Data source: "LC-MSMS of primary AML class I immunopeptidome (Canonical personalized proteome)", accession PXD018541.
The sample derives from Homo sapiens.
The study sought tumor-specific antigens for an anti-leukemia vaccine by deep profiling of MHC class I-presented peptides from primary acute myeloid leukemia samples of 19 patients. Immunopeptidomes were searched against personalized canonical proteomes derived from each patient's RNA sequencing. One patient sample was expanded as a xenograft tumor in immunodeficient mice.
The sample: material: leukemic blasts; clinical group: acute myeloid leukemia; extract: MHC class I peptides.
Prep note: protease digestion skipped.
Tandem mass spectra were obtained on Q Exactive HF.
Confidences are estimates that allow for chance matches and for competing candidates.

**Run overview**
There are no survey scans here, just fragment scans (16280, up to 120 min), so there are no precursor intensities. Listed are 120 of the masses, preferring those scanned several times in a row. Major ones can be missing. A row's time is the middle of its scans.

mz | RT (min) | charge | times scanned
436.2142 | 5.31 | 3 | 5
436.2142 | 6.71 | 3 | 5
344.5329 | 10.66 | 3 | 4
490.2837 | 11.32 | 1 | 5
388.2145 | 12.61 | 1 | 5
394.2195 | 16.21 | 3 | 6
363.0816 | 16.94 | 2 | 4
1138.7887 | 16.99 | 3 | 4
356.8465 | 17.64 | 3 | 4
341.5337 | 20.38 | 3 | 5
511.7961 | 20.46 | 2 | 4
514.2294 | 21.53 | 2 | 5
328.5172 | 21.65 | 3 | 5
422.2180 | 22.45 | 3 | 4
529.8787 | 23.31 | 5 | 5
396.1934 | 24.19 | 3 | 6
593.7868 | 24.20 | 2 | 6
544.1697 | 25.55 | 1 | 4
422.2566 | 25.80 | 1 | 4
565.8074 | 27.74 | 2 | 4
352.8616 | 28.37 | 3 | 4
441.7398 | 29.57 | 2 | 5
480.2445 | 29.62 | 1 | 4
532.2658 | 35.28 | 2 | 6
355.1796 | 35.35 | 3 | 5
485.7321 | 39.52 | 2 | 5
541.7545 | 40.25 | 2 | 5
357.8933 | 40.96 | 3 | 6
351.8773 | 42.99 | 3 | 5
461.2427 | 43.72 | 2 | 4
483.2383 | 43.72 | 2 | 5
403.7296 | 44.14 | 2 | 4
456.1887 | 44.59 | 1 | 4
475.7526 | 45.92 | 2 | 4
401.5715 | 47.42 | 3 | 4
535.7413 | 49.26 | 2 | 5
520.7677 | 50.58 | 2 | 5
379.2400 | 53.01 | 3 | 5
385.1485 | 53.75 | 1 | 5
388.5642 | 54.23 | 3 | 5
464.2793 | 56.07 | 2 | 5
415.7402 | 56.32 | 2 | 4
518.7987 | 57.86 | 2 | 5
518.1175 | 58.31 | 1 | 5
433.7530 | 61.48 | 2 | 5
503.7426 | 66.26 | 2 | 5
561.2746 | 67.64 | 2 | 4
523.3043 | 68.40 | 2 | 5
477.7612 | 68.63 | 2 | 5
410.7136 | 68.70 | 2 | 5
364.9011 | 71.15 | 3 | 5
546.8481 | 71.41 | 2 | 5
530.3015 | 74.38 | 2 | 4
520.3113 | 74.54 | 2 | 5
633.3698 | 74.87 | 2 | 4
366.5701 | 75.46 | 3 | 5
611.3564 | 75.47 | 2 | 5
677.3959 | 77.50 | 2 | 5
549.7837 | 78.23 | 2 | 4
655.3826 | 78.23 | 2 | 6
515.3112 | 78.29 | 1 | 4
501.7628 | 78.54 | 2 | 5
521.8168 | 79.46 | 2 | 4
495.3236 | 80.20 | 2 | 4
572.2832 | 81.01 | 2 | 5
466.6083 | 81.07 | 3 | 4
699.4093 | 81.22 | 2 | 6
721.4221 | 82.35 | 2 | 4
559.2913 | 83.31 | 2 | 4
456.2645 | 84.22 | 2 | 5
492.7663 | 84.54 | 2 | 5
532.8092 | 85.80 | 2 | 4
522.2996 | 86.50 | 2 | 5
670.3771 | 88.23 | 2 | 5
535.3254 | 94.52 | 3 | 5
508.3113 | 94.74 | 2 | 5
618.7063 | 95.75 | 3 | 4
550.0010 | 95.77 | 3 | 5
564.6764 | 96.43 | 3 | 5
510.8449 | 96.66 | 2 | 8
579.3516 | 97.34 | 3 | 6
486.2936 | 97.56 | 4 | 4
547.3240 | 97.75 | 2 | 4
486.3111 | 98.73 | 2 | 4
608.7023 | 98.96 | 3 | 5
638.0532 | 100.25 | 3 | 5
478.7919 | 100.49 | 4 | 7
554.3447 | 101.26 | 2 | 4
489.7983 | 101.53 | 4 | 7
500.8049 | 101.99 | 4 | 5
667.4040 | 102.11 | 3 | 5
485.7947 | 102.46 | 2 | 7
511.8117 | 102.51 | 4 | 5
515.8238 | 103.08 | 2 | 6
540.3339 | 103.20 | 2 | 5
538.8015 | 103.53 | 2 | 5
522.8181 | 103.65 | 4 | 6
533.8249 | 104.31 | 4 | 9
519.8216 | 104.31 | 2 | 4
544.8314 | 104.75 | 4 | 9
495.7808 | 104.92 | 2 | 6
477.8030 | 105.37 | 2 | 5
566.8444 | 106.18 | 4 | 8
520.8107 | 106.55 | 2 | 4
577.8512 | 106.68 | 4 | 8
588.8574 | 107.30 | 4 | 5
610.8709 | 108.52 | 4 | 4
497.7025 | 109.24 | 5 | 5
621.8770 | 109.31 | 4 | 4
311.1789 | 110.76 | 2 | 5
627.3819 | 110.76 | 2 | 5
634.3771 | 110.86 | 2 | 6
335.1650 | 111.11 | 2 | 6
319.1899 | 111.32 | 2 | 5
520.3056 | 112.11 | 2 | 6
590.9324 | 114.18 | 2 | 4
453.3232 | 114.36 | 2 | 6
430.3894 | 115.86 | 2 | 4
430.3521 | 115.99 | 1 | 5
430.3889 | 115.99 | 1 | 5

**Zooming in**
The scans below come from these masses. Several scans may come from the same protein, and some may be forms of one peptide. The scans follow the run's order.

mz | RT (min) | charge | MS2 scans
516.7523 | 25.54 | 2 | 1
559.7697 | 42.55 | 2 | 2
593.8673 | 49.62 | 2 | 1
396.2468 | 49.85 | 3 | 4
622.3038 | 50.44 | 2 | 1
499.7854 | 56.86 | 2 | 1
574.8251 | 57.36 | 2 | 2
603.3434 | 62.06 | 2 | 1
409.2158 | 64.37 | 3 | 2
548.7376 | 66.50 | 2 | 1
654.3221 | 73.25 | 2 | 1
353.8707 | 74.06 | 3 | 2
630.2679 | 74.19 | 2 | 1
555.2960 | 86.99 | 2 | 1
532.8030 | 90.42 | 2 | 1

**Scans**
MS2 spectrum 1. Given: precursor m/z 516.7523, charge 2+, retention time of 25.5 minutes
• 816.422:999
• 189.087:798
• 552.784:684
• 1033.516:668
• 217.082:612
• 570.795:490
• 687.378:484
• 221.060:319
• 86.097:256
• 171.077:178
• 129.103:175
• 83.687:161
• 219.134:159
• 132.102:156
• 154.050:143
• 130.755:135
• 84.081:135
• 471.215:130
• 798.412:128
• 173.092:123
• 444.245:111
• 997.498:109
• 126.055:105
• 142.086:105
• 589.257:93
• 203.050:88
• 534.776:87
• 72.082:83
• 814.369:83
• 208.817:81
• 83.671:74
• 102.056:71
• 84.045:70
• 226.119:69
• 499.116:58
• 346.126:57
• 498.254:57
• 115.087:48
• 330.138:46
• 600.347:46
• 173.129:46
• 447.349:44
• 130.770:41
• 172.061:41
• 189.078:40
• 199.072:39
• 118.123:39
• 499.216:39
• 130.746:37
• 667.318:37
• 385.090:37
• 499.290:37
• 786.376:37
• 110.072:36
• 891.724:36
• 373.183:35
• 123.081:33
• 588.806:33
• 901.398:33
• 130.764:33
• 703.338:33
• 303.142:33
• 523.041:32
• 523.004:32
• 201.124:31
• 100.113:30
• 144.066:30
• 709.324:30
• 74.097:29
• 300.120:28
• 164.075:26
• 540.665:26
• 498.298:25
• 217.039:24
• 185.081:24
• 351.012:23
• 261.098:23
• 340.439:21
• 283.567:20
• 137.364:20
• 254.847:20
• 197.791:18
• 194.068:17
Peak identities: 84.045 is immonium E-18; 86.097 is immonium L/I; 102.056 is immonium E; 132.102 is y1; 189.087 is a2; 199.072 is b2-18; 201.124 is y2-18; 217.082 is b2; 219.134 is y2; 226.119 is internal PQ; 346.126 is b3; 373.183 is internal ESR; 444.245 is y4; 589.257 is b5; 600.347 is y5; 687.378 is y6; 786.376 is a7; 798.412 is y7-18; 814.369 is b7; 816.422 is y7; 901.398 is b8
Rank 1: SEESRPQSL [99%]
Source protein: Cyclic AMP-dependent transcription factor ATF-2 (ATF2, P15336)

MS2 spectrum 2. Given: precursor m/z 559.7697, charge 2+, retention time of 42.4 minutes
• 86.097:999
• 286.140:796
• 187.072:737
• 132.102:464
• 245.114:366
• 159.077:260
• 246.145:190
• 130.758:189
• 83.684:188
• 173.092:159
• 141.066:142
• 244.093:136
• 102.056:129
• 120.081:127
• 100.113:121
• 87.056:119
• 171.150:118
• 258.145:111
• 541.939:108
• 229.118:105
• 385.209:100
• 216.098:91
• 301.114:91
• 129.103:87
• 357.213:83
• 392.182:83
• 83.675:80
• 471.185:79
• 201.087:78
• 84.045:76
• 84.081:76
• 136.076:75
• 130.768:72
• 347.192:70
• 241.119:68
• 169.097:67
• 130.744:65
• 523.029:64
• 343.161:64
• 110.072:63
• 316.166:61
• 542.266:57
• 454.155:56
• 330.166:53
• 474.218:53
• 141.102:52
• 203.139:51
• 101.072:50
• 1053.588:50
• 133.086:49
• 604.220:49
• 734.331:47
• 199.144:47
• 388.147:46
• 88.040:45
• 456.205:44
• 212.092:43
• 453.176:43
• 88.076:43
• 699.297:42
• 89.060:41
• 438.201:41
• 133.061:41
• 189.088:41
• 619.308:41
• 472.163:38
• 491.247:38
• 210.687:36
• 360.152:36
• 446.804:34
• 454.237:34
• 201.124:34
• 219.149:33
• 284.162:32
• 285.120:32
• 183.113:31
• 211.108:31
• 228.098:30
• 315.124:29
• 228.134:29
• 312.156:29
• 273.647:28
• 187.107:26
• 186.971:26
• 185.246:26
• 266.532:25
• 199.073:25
Peak identities: 84.045 is immonium E-18; 86.097 is immonium L/I; 87.056 is immonium N; 88.040 is immonium D; 101.072 is immonium Q; 102.056 is immonium E; 132.102 is y1; 159.077 is a2; 171.150 is internal VV-28; 187.072 is b2; 189.088 is internal ST; 199.144 is internal VV; 216.098 is internal TN; 228.134 is y2-18; 229.118 is y2-17; 244.093 is internal DQ; 246.145 is y2; 258.145 is a3; 286.140 is b3; 301.114 is internal DQG; 330.166 is y3-17; 343.161 is internal VDQ; 347.192 is y3; 357.213 is a4; 360.152 is internal GSTN; 385.209 is b4; 388.147 is internal DQGS; 474.218 is y5-17; 491.247 is y5; 619.308 is y6; 734.331 is y7
Rank 1: GEVVDQGSTNL [99%]
Source protein: Gamma-adducin (ADD3, Q9UEY8)

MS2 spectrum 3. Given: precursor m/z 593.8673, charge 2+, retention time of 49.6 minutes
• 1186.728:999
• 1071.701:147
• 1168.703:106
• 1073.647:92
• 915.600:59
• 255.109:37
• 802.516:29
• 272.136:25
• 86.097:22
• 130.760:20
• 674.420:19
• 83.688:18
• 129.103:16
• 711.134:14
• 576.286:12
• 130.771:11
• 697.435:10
Peak identities: 86.097 is immonium L/I; 255.109 is b2-17; 272.136 is b2; 674.420 is y6; 697.435 is b6; 802.516 is y7; 915.600 is y8; 1071.701 is y9; 1186.728 is prec
Rank 1: DRLKAIRTTL [98%]
Source protein: Inositol-trisphosphate 3-kinase B (ITPKB, P27987)

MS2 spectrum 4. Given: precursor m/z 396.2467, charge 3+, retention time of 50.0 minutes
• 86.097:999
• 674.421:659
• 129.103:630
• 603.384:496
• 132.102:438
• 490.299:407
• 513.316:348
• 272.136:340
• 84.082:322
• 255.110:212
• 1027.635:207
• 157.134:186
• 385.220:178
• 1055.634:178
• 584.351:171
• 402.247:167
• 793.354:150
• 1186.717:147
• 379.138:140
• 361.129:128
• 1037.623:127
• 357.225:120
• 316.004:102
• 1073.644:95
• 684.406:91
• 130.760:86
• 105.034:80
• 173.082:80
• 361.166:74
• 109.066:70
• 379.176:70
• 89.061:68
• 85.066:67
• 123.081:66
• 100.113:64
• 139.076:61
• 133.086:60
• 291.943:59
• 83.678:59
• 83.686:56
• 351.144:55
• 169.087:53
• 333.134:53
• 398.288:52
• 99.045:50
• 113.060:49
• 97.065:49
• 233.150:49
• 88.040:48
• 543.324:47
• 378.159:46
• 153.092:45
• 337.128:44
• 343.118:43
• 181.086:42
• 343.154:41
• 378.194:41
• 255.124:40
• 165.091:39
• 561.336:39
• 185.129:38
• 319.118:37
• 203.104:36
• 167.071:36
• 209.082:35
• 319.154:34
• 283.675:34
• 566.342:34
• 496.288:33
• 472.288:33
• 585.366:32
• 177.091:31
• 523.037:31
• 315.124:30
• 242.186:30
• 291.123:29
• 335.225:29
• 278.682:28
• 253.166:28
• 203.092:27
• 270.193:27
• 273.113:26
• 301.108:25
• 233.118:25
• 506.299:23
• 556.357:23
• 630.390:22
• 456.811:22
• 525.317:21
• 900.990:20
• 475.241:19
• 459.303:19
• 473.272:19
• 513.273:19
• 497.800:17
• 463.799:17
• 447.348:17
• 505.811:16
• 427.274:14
Peak identities: 84.082 is immonium K-17; 86.097 is immonium L/I; 88.040 is a1; 132.102 is y1; 157.134 is internal AI-28; 185.129 is internal AI; 203.104 is internal TT; 233.150 is y2; 242.186 is internal LK; 255.110 is b2-17; 270.193 is internal RL; 272.136 is b2; 283.675 is b5-18(2+); 357.225 is a3; 385.220 is b3; 398.288 is internal RLK; 427.274 is b7(2+); 472.288 is y4-18; 473.272 is y4-17; 490.299 is y4; 496.288 is b4-17; 513.316 is b4; 556.357 is a5; 566.342 is b5-18; 584.351 is b5; 603.384 is y5; 674.421 is y6; 1027.635 is a9; 1037.623 is b9-18; 1055.634 is b9
Rank 1: DRLKAIRTTL [99%]
Source protein: Inositol-trisphosphate 3-kinase B (ITPKB, P27987)

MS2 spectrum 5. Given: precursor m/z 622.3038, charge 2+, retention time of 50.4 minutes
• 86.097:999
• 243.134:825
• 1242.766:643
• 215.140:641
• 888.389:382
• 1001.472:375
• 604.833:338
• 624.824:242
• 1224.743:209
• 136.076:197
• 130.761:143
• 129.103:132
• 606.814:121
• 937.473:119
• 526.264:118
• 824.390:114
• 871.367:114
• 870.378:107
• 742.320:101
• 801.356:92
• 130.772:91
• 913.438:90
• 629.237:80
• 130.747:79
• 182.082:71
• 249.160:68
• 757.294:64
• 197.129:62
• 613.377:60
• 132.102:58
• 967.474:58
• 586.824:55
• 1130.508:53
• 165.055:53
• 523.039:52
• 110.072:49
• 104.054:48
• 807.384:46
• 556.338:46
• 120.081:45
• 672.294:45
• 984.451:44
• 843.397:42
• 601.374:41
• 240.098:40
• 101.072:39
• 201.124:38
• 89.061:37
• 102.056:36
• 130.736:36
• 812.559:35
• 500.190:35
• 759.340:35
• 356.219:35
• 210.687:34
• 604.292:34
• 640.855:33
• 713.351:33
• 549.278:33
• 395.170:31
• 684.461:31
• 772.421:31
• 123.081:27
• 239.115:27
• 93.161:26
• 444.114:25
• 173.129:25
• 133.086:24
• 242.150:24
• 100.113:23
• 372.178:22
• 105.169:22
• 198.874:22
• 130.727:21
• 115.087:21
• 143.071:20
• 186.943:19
Peak identities: 86.097 is immonium L/I; 101.072 is immonium Q; 102.056 is immonium E; 104.054 is immonium M; 110.072 is immonium H; 132.102 is y1; 173.129 is internal IS-28; 201.124 is internal IS; 215.140 is a2; 242.150 is y2-18; 243.134 is b2; 356.219 is b3; 372.178 is y3-17; 395.170 is internal QHE; 500.190 is internal SM(+15.99)QH; 526.264 is y4; 801.356 is y6; 824.390 is y7-64; 870.378 is y7-18; 871.367 is y7-17; 888.389 is y7; 937.473 is y8-64; 984.451 is b8; 1001.472 is y8; 1130.508 is y9
Rank 1: IEISM(+15.99)QHEQL [99%]
Source protein: Histone acetyltransferase type B catalytic subunit (HAT1, O14929)

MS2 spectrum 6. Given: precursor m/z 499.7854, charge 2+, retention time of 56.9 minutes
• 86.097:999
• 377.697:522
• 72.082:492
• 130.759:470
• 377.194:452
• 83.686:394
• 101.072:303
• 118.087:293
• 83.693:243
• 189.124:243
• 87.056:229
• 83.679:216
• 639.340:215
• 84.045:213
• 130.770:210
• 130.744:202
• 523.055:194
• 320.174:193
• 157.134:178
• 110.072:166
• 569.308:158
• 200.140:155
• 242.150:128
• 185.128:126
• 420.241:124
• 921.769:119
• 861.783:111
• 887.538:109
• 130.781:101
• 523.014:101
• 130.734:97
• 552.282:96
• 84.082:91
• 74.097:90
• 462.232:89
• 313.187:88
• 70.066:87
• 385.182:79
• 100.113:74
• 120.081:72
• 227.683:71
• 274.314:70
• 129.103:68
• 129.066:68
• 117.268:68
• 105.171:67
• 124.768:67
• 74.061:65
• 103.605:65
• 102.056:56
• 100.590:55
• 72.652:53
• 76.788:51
Peak identities: 72.082 is immonium V; 84.045 is immonium Q-17; 86.097 is immonium L/I; 101.072 is immonium Q; 118.087 is y1; 157.134 is a2; 185.128 is b2; 189.124 is y2; 313.187 is b3; 385.182 is internal QQQ; 552.282 is b5-17; 569.308 is b5
Rank 1: ALQQQLQAV [95%]
Source protein: SWI/SNF-related matrix-associated actin-dependent regulator of chromatin subfamily E member 1-related (HMG20B, Q9P0W2)

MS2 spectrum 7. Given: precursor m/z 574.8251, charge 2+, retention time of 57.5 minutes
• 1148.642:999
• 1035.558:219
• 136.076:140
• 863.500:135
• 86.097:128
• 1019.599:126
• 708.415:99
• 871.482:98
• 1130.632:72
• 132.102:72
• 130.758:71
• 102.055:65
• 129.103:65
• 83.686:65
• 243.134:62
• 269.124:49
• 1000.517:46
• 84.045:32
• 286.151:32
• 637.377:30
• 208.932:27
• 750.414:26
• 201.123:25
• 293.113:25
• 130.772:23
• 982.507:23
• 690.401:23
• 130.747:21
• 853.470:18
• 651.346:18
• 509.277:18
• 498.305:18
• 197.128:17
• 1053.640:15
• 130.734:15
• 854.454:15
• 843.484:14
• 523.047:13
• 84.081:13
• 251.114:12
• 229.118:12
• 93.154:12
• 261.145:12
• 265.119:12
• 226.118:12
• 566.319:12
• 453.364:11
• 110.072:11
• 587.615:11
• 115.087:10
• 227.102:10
Peak identities: 84.045 is immonium E-18; 86.097 is immonium L/I; 102.055 is a1; 132.102 is y1; 136.076 is immonium Y; 243.134 is y2-18; 261.145 is y2; 269.124 is b2-17; 286.151 is b2; 498.305 is b4; 509.277 is b8(2+); 637.377 is b5-17; 651.346 is y5; 708.415 is b6-17; 750.414 is y6; 863.500 is y7; 871.482 is b7-17; 1000.517 is b8-17; 1019.599 is y8; 1148.642 is prec
Rank 1: ERLVRAYEL [99%]
Source protein: Opioid growth factor receptor (OGFR, Q9NZT2)

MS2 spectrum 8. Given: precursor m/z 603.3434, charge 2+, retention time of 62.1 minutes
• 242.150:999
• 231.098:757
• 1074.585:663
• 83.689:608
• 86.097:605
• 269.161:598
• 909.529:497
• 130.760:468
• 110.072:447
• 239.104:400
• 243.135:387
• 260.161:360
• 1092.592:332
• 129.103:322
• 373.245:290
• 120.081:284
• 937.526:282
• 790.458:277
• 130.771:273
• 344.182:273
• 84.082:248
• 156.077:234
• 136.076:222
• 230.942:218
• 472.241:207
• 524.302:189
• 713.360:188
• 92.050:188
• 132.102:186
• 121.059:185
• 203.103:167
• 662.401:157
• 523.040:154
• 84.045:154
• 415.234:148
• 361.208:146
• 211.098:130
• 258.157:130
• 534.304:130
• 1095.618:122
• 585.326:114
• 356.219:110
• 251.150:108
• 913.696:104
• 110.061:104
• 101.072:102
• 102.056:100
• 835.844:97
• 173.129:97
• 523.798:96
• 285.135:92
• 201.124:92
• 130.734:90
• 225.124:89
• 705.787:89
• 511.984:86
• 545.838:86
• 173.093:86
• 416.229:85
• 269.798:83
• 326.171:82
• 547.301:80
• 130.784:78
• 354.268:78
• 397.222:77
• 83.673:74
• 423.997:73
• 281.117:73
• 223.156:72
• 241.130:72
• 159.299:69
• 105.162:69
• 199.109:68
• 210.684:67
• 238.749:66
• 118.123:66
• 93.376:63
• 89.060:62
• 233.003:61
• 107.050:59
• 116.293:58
Peak identities: 84.045 is immonium Q-17; 84.082 is immonium K-17; 86.097 is immonium L/I; 101.072 is immonium Q; 110.072 is immonium H; 120.081 is immonium F; 132.102 is y1; 136.076 is immonium Y; 241.130 is b2-17; 251.150 is y2-18; 258.157 is b2; 269.161 is y2; 416.229 is y3; 534.304 is b4; 662.401 is b5; 790.458 is b6; 909.529 is a7; 937.526 is b7; 1074.585 is b8
Rank 1: TRYLKQFHL [99%]
Source protein: Glycylpeptide N-tetradecanoyltransferase 1 (NMT1, P30419)

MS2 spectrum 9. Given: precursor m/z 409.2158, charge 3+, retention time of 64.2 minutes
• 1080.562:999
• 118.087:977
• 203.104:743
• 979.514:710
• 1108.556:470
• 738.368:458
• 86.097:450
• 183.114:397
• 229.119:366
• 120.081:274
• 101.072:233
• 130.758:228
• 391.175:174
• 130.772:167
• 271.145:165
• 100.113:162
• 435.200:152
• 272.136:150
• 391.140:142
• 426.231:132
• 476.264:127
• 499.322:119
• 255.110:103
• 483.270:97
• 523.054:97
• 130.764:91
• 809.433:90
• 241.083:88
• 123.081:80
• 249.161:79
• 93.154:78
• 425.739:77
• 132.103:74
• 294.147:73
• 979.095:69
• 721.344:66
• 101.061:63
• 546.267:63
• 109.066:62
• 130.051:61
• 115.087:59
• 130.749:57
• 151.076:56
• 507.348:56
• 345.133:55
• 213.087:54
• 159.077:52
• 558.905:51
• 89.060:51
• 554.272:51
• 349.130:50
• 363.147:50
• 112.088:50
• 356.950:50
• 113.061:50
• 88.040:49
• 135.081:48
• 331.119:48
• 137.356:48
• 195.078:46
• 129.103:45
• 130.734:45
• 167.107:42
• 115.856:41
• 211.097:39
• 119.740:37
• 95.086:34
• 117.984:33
Peak identities: 86.097 is immonium L/I; 88.040 is a1; 101.072 is immonium Q; 112.088 is immonium R-17; 118.087 is y1; 120.081 is immonium F; 229.119 is y2-18; 255.110 is b2-17; 272.136 is b2; 426.231 is b6(2+); 435.200 is b3; 546.267 is b8-17(2+); 721.344 is b5-17; 738.368 is b5; 979.514 is b7; 1080.562 is a8; 1108.556 is b8
Rank 1: DRYFRIQEV [99%]
Source protein: Large ribosomal subunit protein bL20m (MRPL20, Q9BYC9)

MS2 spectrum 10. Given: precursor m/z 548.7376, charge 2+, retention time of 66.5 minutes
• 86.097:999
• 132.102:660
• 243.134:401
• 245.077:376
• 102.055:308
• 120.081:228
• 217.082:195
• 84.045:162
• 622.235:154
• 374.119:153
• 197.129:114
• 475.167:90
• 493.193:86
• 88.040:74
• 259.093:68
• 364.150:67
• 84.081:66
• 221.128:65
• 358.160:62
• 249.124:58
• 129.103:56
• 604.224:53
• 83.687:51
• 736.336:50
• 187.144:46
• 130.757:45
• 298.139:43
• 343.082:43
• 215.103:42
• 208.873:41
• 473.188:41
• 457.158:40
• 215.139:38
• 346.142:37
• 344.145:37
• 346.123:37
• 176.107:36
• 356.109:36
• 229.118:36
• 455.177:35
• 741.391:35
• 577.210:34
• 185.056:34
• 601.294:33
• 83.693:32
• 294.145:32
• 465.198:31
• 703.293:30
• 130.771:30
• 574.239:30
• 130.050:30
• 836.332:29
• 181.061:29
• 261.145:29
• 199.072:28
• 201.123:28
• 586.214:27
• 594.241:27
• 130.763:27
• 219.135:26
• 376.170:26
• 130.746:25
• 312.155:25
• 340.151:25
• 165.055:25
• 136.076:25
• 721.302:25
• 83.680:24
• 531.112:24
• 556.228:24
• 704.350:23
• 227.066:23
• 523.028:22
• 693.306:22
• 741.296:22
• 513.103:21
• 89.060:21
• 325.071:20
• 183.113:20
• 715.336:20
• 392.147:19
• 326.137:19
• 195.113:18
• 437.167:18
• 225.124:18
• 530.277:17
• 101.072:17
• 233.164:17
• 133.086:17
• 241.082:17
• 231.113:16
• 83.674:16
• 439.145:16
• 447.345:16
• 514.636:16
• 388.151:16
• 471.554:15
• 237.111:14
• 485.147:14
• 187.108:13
Peak identities: 84.045 is immonium E-18; 86.097 is immonium L/I; 88.040 is immonium D; 102.055 is immonium E; 120.081 is immonium F; 132.102 is y1; 187.108 is internal VD-28; 199.072 is internal TD-18; 201.123 is internal EV-28; 215.103 is internal VD; 217.082 is internal TD; 221.128 is a2; 227.066 is internal DE-18; 229.118 is internal EV; 231.113 is b2-18; 241.082 is internal EE-18; 243.134 is y2-18; 245.077 is internal DE; 249.124 is b2; 259.093 is internal EE; 261.145 is y2; 326.137 is internal EVD-18; 344.145 is internal EVD; 346.123 is internal TDE; 346.142 is b3-18; 356.109 is internal DEE-18; 358.160 is y3-18; 364.150 is b3; 374.119 is internal DEE; 376.170 is y3; 465.198 is a4; 473.188 is internal DEEV; 475.167 is internal TDEE; 493.193 is b4; 594.241 is a5; 604.224 is b5-18; 622.235 is b5; 693.306 is a6; 703.293 is b6-18; 721.302 is b6; 836.332 is b7
Rank 1: FTDEEVDEL [99%]
Source protein: Myosin regulatory light chain 12A (MYL12A, P19105) (or a close relative)

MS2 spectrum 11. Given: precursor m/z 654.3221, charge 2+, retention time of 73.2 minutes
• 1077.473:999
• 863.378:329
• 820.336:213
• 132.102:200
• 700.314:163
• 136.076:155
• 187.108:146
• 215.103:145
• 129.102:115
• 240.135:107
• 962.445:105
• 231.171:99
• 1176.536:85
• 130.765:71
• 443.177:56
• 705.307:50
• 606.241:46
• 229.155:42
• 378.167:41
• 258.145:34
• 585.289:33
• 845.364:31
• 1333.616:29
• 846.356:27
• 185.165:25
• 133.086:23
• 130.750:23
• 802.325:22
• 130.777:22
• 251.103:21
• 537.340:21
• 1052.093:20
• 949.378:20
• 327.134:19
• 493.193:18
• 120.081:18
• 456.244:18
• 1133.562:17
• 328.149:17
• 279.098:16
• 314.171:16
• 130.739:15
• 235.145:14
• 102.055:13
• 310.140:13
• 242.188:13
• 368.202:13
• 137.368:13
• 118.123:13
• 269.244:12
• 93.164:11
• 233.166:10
Peak identities: 102.055 is immonium E; 132.102 is y1; 136.076 is immonium Y; 187.108 is internal VD-28; 215.103 is internal VD; 231.171 is y2; 240.135 is b2-18; 251.103 is internal DY-28; 258.145 is b2; 279.098 is internal DY; 310.140 is internal EPT-18; 314.171 is internal VDV; 328.149 is internal EPT; 378.167 is internal DYV; 443.177 is internal PTED; 456.244 is b4; 493.193 is internal DYVD; 585.289 is b5; 606.241 is internal PTEDY; 700.314 is b6; 705.307 is internal PTEDYV; 845.364 is b7-18; 846.356 is b7-17; 863.378 is b7; 962.445 is b8; 1077.473 is b9; 1176.536 is b10
Rank 1: KEPTEDYVDVL [99%]
Source protein: Signal-transducing adaptor protein 1 (STAP1, Q9ULZ2)

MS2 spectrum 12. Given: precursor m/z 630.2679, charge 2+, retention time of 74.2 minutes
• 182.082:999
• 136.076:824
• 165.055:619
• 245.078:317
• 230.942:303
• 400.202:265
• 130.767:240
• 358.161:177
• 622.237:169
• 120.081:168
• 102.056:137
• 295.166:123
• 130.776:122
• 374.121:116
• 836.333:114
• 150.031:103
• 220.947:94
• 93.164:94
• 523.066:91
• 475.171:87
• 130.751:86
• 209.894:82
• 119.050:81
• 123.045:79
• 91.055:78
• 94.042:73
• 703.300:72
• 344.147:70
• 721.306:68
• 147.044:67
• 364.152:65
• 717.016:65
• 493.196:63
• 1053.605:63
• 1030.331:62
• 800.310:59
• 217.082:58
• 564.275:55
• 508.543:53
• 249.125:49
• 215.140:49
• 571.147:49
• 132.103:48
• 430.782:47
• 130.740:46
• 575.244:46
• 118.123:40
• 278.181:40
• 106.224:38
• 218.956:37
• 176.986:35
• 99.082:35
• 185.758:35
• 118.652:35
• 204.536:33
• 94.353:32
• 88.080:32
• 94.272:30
Relative to scan 10, this peptide measures about 163.06 Da heavier. The peaks in common include that scan's b2, b3, b4, b5, b6 and b7. Moved by the same mass: that scan's y1 to 295.166 (y2 here).
Peak identities: 102.056 is immonium E; 120.081 is immonium F; 136.076 is immonium Y; 182.082 is y1; 249.125 is b2; 295.166 is y2; 344.147 is internal EVD; 358.161 is internal EEV; 364.152 is b3; 374.121 is internal DEE; 475.171 is internal TDEE; 493.196 is b4; 622.237 is b5; 703.300 is b6-18; 721.306 is b6; 836.333 is b7
Rank 1: FTDEEVDELY [99%]
Source protein: Myosin regulatory light chain 12A (MYL12A, P19105) (or a close relative)

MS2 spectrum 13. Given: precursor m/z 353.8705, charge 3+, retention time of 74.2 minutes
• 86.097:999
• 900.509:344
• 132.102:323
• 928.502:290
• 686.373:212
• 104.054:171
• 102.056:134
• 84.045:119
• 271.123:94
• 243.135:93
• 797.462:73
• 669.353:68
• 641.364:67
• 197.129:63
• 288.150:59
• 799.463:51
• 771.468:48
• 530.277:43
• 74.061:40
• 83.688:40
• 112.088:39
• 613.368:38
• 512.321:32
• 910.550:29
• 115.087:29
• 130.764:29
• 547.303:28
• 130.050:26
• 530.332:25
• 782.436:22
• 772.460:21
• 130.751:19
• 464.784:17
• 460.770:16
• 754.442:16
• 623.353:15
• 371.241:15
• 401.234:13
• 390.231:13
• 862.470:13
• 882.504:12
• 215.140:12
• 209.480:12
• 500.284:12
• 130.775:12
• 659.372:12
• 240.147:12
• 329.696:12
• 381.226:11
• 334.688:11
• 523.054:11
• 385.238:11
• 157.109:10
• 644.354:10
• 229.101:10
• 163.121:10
Peak identities: 84.045 is immonium E-18; 86.097 is immonium L/I; 102.056 is immonium E; 104.054 is immonium M; 112.088 is immonium R-17; 132.102 is y1; 243.135 is y2-18; 271.123 is b2-17; 288.150 is b2; 334.688 is b5-18(2+); 401.234 is b3; 464.784 is y7(2+); 512.321 is y4-18; 530.277 is b4; 530.332 is y4; 641.364 is y5-18; 659.372 is y5; 669.353 is b5-17; 686.373 is b5; 754.442 is y6-18; 771.468 is a6; 772.460 is y6; 782.436 is b6-17; 799.463 is b6; 900.509 is a7; 910.550 is y7-18; 928.502 is b7
Rank 1: MRLERLEL [99%]
Source protein: SUN domain-containing protein 2 (SUN2, Q9UH99)

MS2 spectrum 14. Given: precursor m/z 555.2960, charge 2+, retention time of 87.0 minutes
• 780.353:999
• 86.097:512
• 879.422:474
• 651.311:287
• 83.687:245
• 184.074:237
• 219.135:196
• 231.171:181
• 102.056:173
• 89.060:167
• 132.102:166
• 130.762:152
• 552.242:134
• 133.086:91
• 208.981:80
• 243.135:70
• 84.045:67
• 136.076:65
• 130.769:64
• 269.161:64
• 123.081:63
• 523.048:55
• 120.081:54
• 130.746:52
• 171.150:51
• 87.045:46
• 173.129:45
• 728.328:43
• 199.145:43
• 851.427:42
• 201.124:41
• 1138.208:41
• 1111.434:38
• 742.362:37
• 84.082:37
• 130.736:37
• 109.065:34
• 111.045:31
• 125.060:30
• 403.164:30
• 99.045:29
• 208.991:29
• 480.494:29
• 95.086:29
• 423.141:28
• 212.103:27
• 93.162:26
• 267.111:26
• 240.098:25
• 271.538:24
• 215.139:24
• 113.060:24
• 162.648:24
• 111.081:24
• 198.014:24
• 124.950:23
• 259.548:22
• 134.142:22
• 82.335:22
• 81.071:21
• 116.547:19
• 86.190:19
Peak identities: 84.045 is immonium E-18; 86.097 is immonium L/I; 102.056 is immonium E; 132.102 is y1; 171.150 is internal VV-28; 199.145 is internal VV; 231.171 is y2; 267.111 is b2; 552.242 is b5; 651.311 is b6; 780.353 is b7; 851.427 is a8; 879.422 is b8
Rank 1: HEGDLVEVVL [99%]
Source protein: Serine/threonine-protein kinase D3 (PRKD3, O94806)

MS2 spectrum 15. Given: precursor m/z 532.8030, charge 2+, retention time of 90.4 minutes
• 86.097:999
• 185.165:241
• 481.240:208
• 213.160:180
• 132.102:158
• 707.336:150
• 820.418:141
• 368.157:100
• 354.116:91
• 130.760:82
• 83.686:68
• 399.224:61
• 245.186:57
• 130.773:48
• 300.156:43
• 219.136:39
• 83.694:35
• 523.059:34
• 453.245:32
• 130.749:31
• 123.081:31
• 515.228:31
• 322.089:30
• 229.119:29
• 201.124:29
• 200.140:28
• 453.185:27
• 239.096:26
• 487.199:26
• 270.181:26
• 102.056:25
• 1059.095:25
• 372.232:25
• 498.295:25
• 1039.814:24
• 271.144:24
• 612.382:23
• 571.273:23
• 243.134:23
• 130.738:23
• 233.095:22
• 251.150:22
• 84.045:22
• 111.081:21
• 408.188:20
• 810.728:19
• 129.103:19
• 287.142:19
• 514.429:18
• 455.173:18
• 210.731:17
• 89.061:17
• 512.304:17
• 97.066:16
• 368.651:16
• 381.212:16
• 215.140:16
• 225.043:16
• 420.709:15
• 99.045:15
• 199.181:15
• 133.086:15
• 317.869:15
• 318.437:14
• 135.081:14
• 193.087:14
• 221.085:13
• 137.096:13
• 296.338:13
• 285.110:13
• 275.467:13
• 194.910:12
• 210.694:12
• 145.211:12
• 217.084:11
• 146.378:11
Peak identities: 84.045 is immonium E-18; 86.097 is immonium L/I; 102.056 is immonium E; 132.102 is y1; 215.140 is internal EI-28; 243.134 is internal EI; 245.186 is y2; 251.150 is internal HI; 368.157 is b3; 453.245 is a4; 481.240 is b4; 707.336 is b6; 820.418 is b7
Rank 1: TEHIPEIIL [99%]
Source protein: Ribosome production factor 1 (RPF1, Q9H9Y2)

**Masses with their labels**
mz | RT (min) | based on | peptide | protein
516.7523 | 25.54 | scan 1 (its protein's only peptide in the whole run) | SEESRPQSL | ATF2 (rests on one peptide)
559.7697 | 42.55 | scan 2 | GEVVDQGSTNL | ADD3
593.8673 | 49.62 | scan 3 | DRLKAIRTTL | ITPKB
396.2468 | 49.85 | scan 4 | DRLKAIRTTL | ITPKB
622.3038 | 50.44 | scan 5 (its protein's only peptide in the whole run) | IEISM(+15.99)QHEQL | HAT1 (rests on one peptide)
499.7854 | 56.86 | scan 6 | ALQQQLQAV | HMG20B
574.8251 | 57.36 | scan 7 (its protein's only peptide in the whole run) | ERLVRAYEL | OGFR (rests on one peptide)
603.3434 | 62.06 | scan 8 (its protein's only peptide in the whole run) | TRYLKQFHL | NMT1 (rests on one peptide)
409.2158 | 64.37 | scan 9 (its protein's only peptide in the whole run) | DRYFRIQEV | MRPL20 (rests on one peptide)
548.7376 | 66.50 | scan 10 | FTDEEVDEL | MYL12A (or a close relative)
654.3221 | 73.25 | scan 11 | KEPTEDYVDVL | STAP1
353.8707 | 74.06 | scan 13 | MRLERLEL | SUN2
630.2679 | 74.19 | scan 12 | FTDEEVDELY | MYL12A (or a close relative)
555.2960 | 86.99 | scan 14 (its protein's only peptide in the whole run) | HEGDLVEVVL | PRKD3 (rests on one peptide)
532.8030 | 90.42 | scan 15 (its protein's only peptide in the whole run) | TEHIPEIIL | RPF1 (rests on one peptide)

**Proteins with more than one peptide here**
- Scans 10 and 12: 2 peptides of Myosin regulatory light chain 12A (MYL12A, P19105). These scans cover residues 133-142 of its 171 residues. Each could also come from a close relative.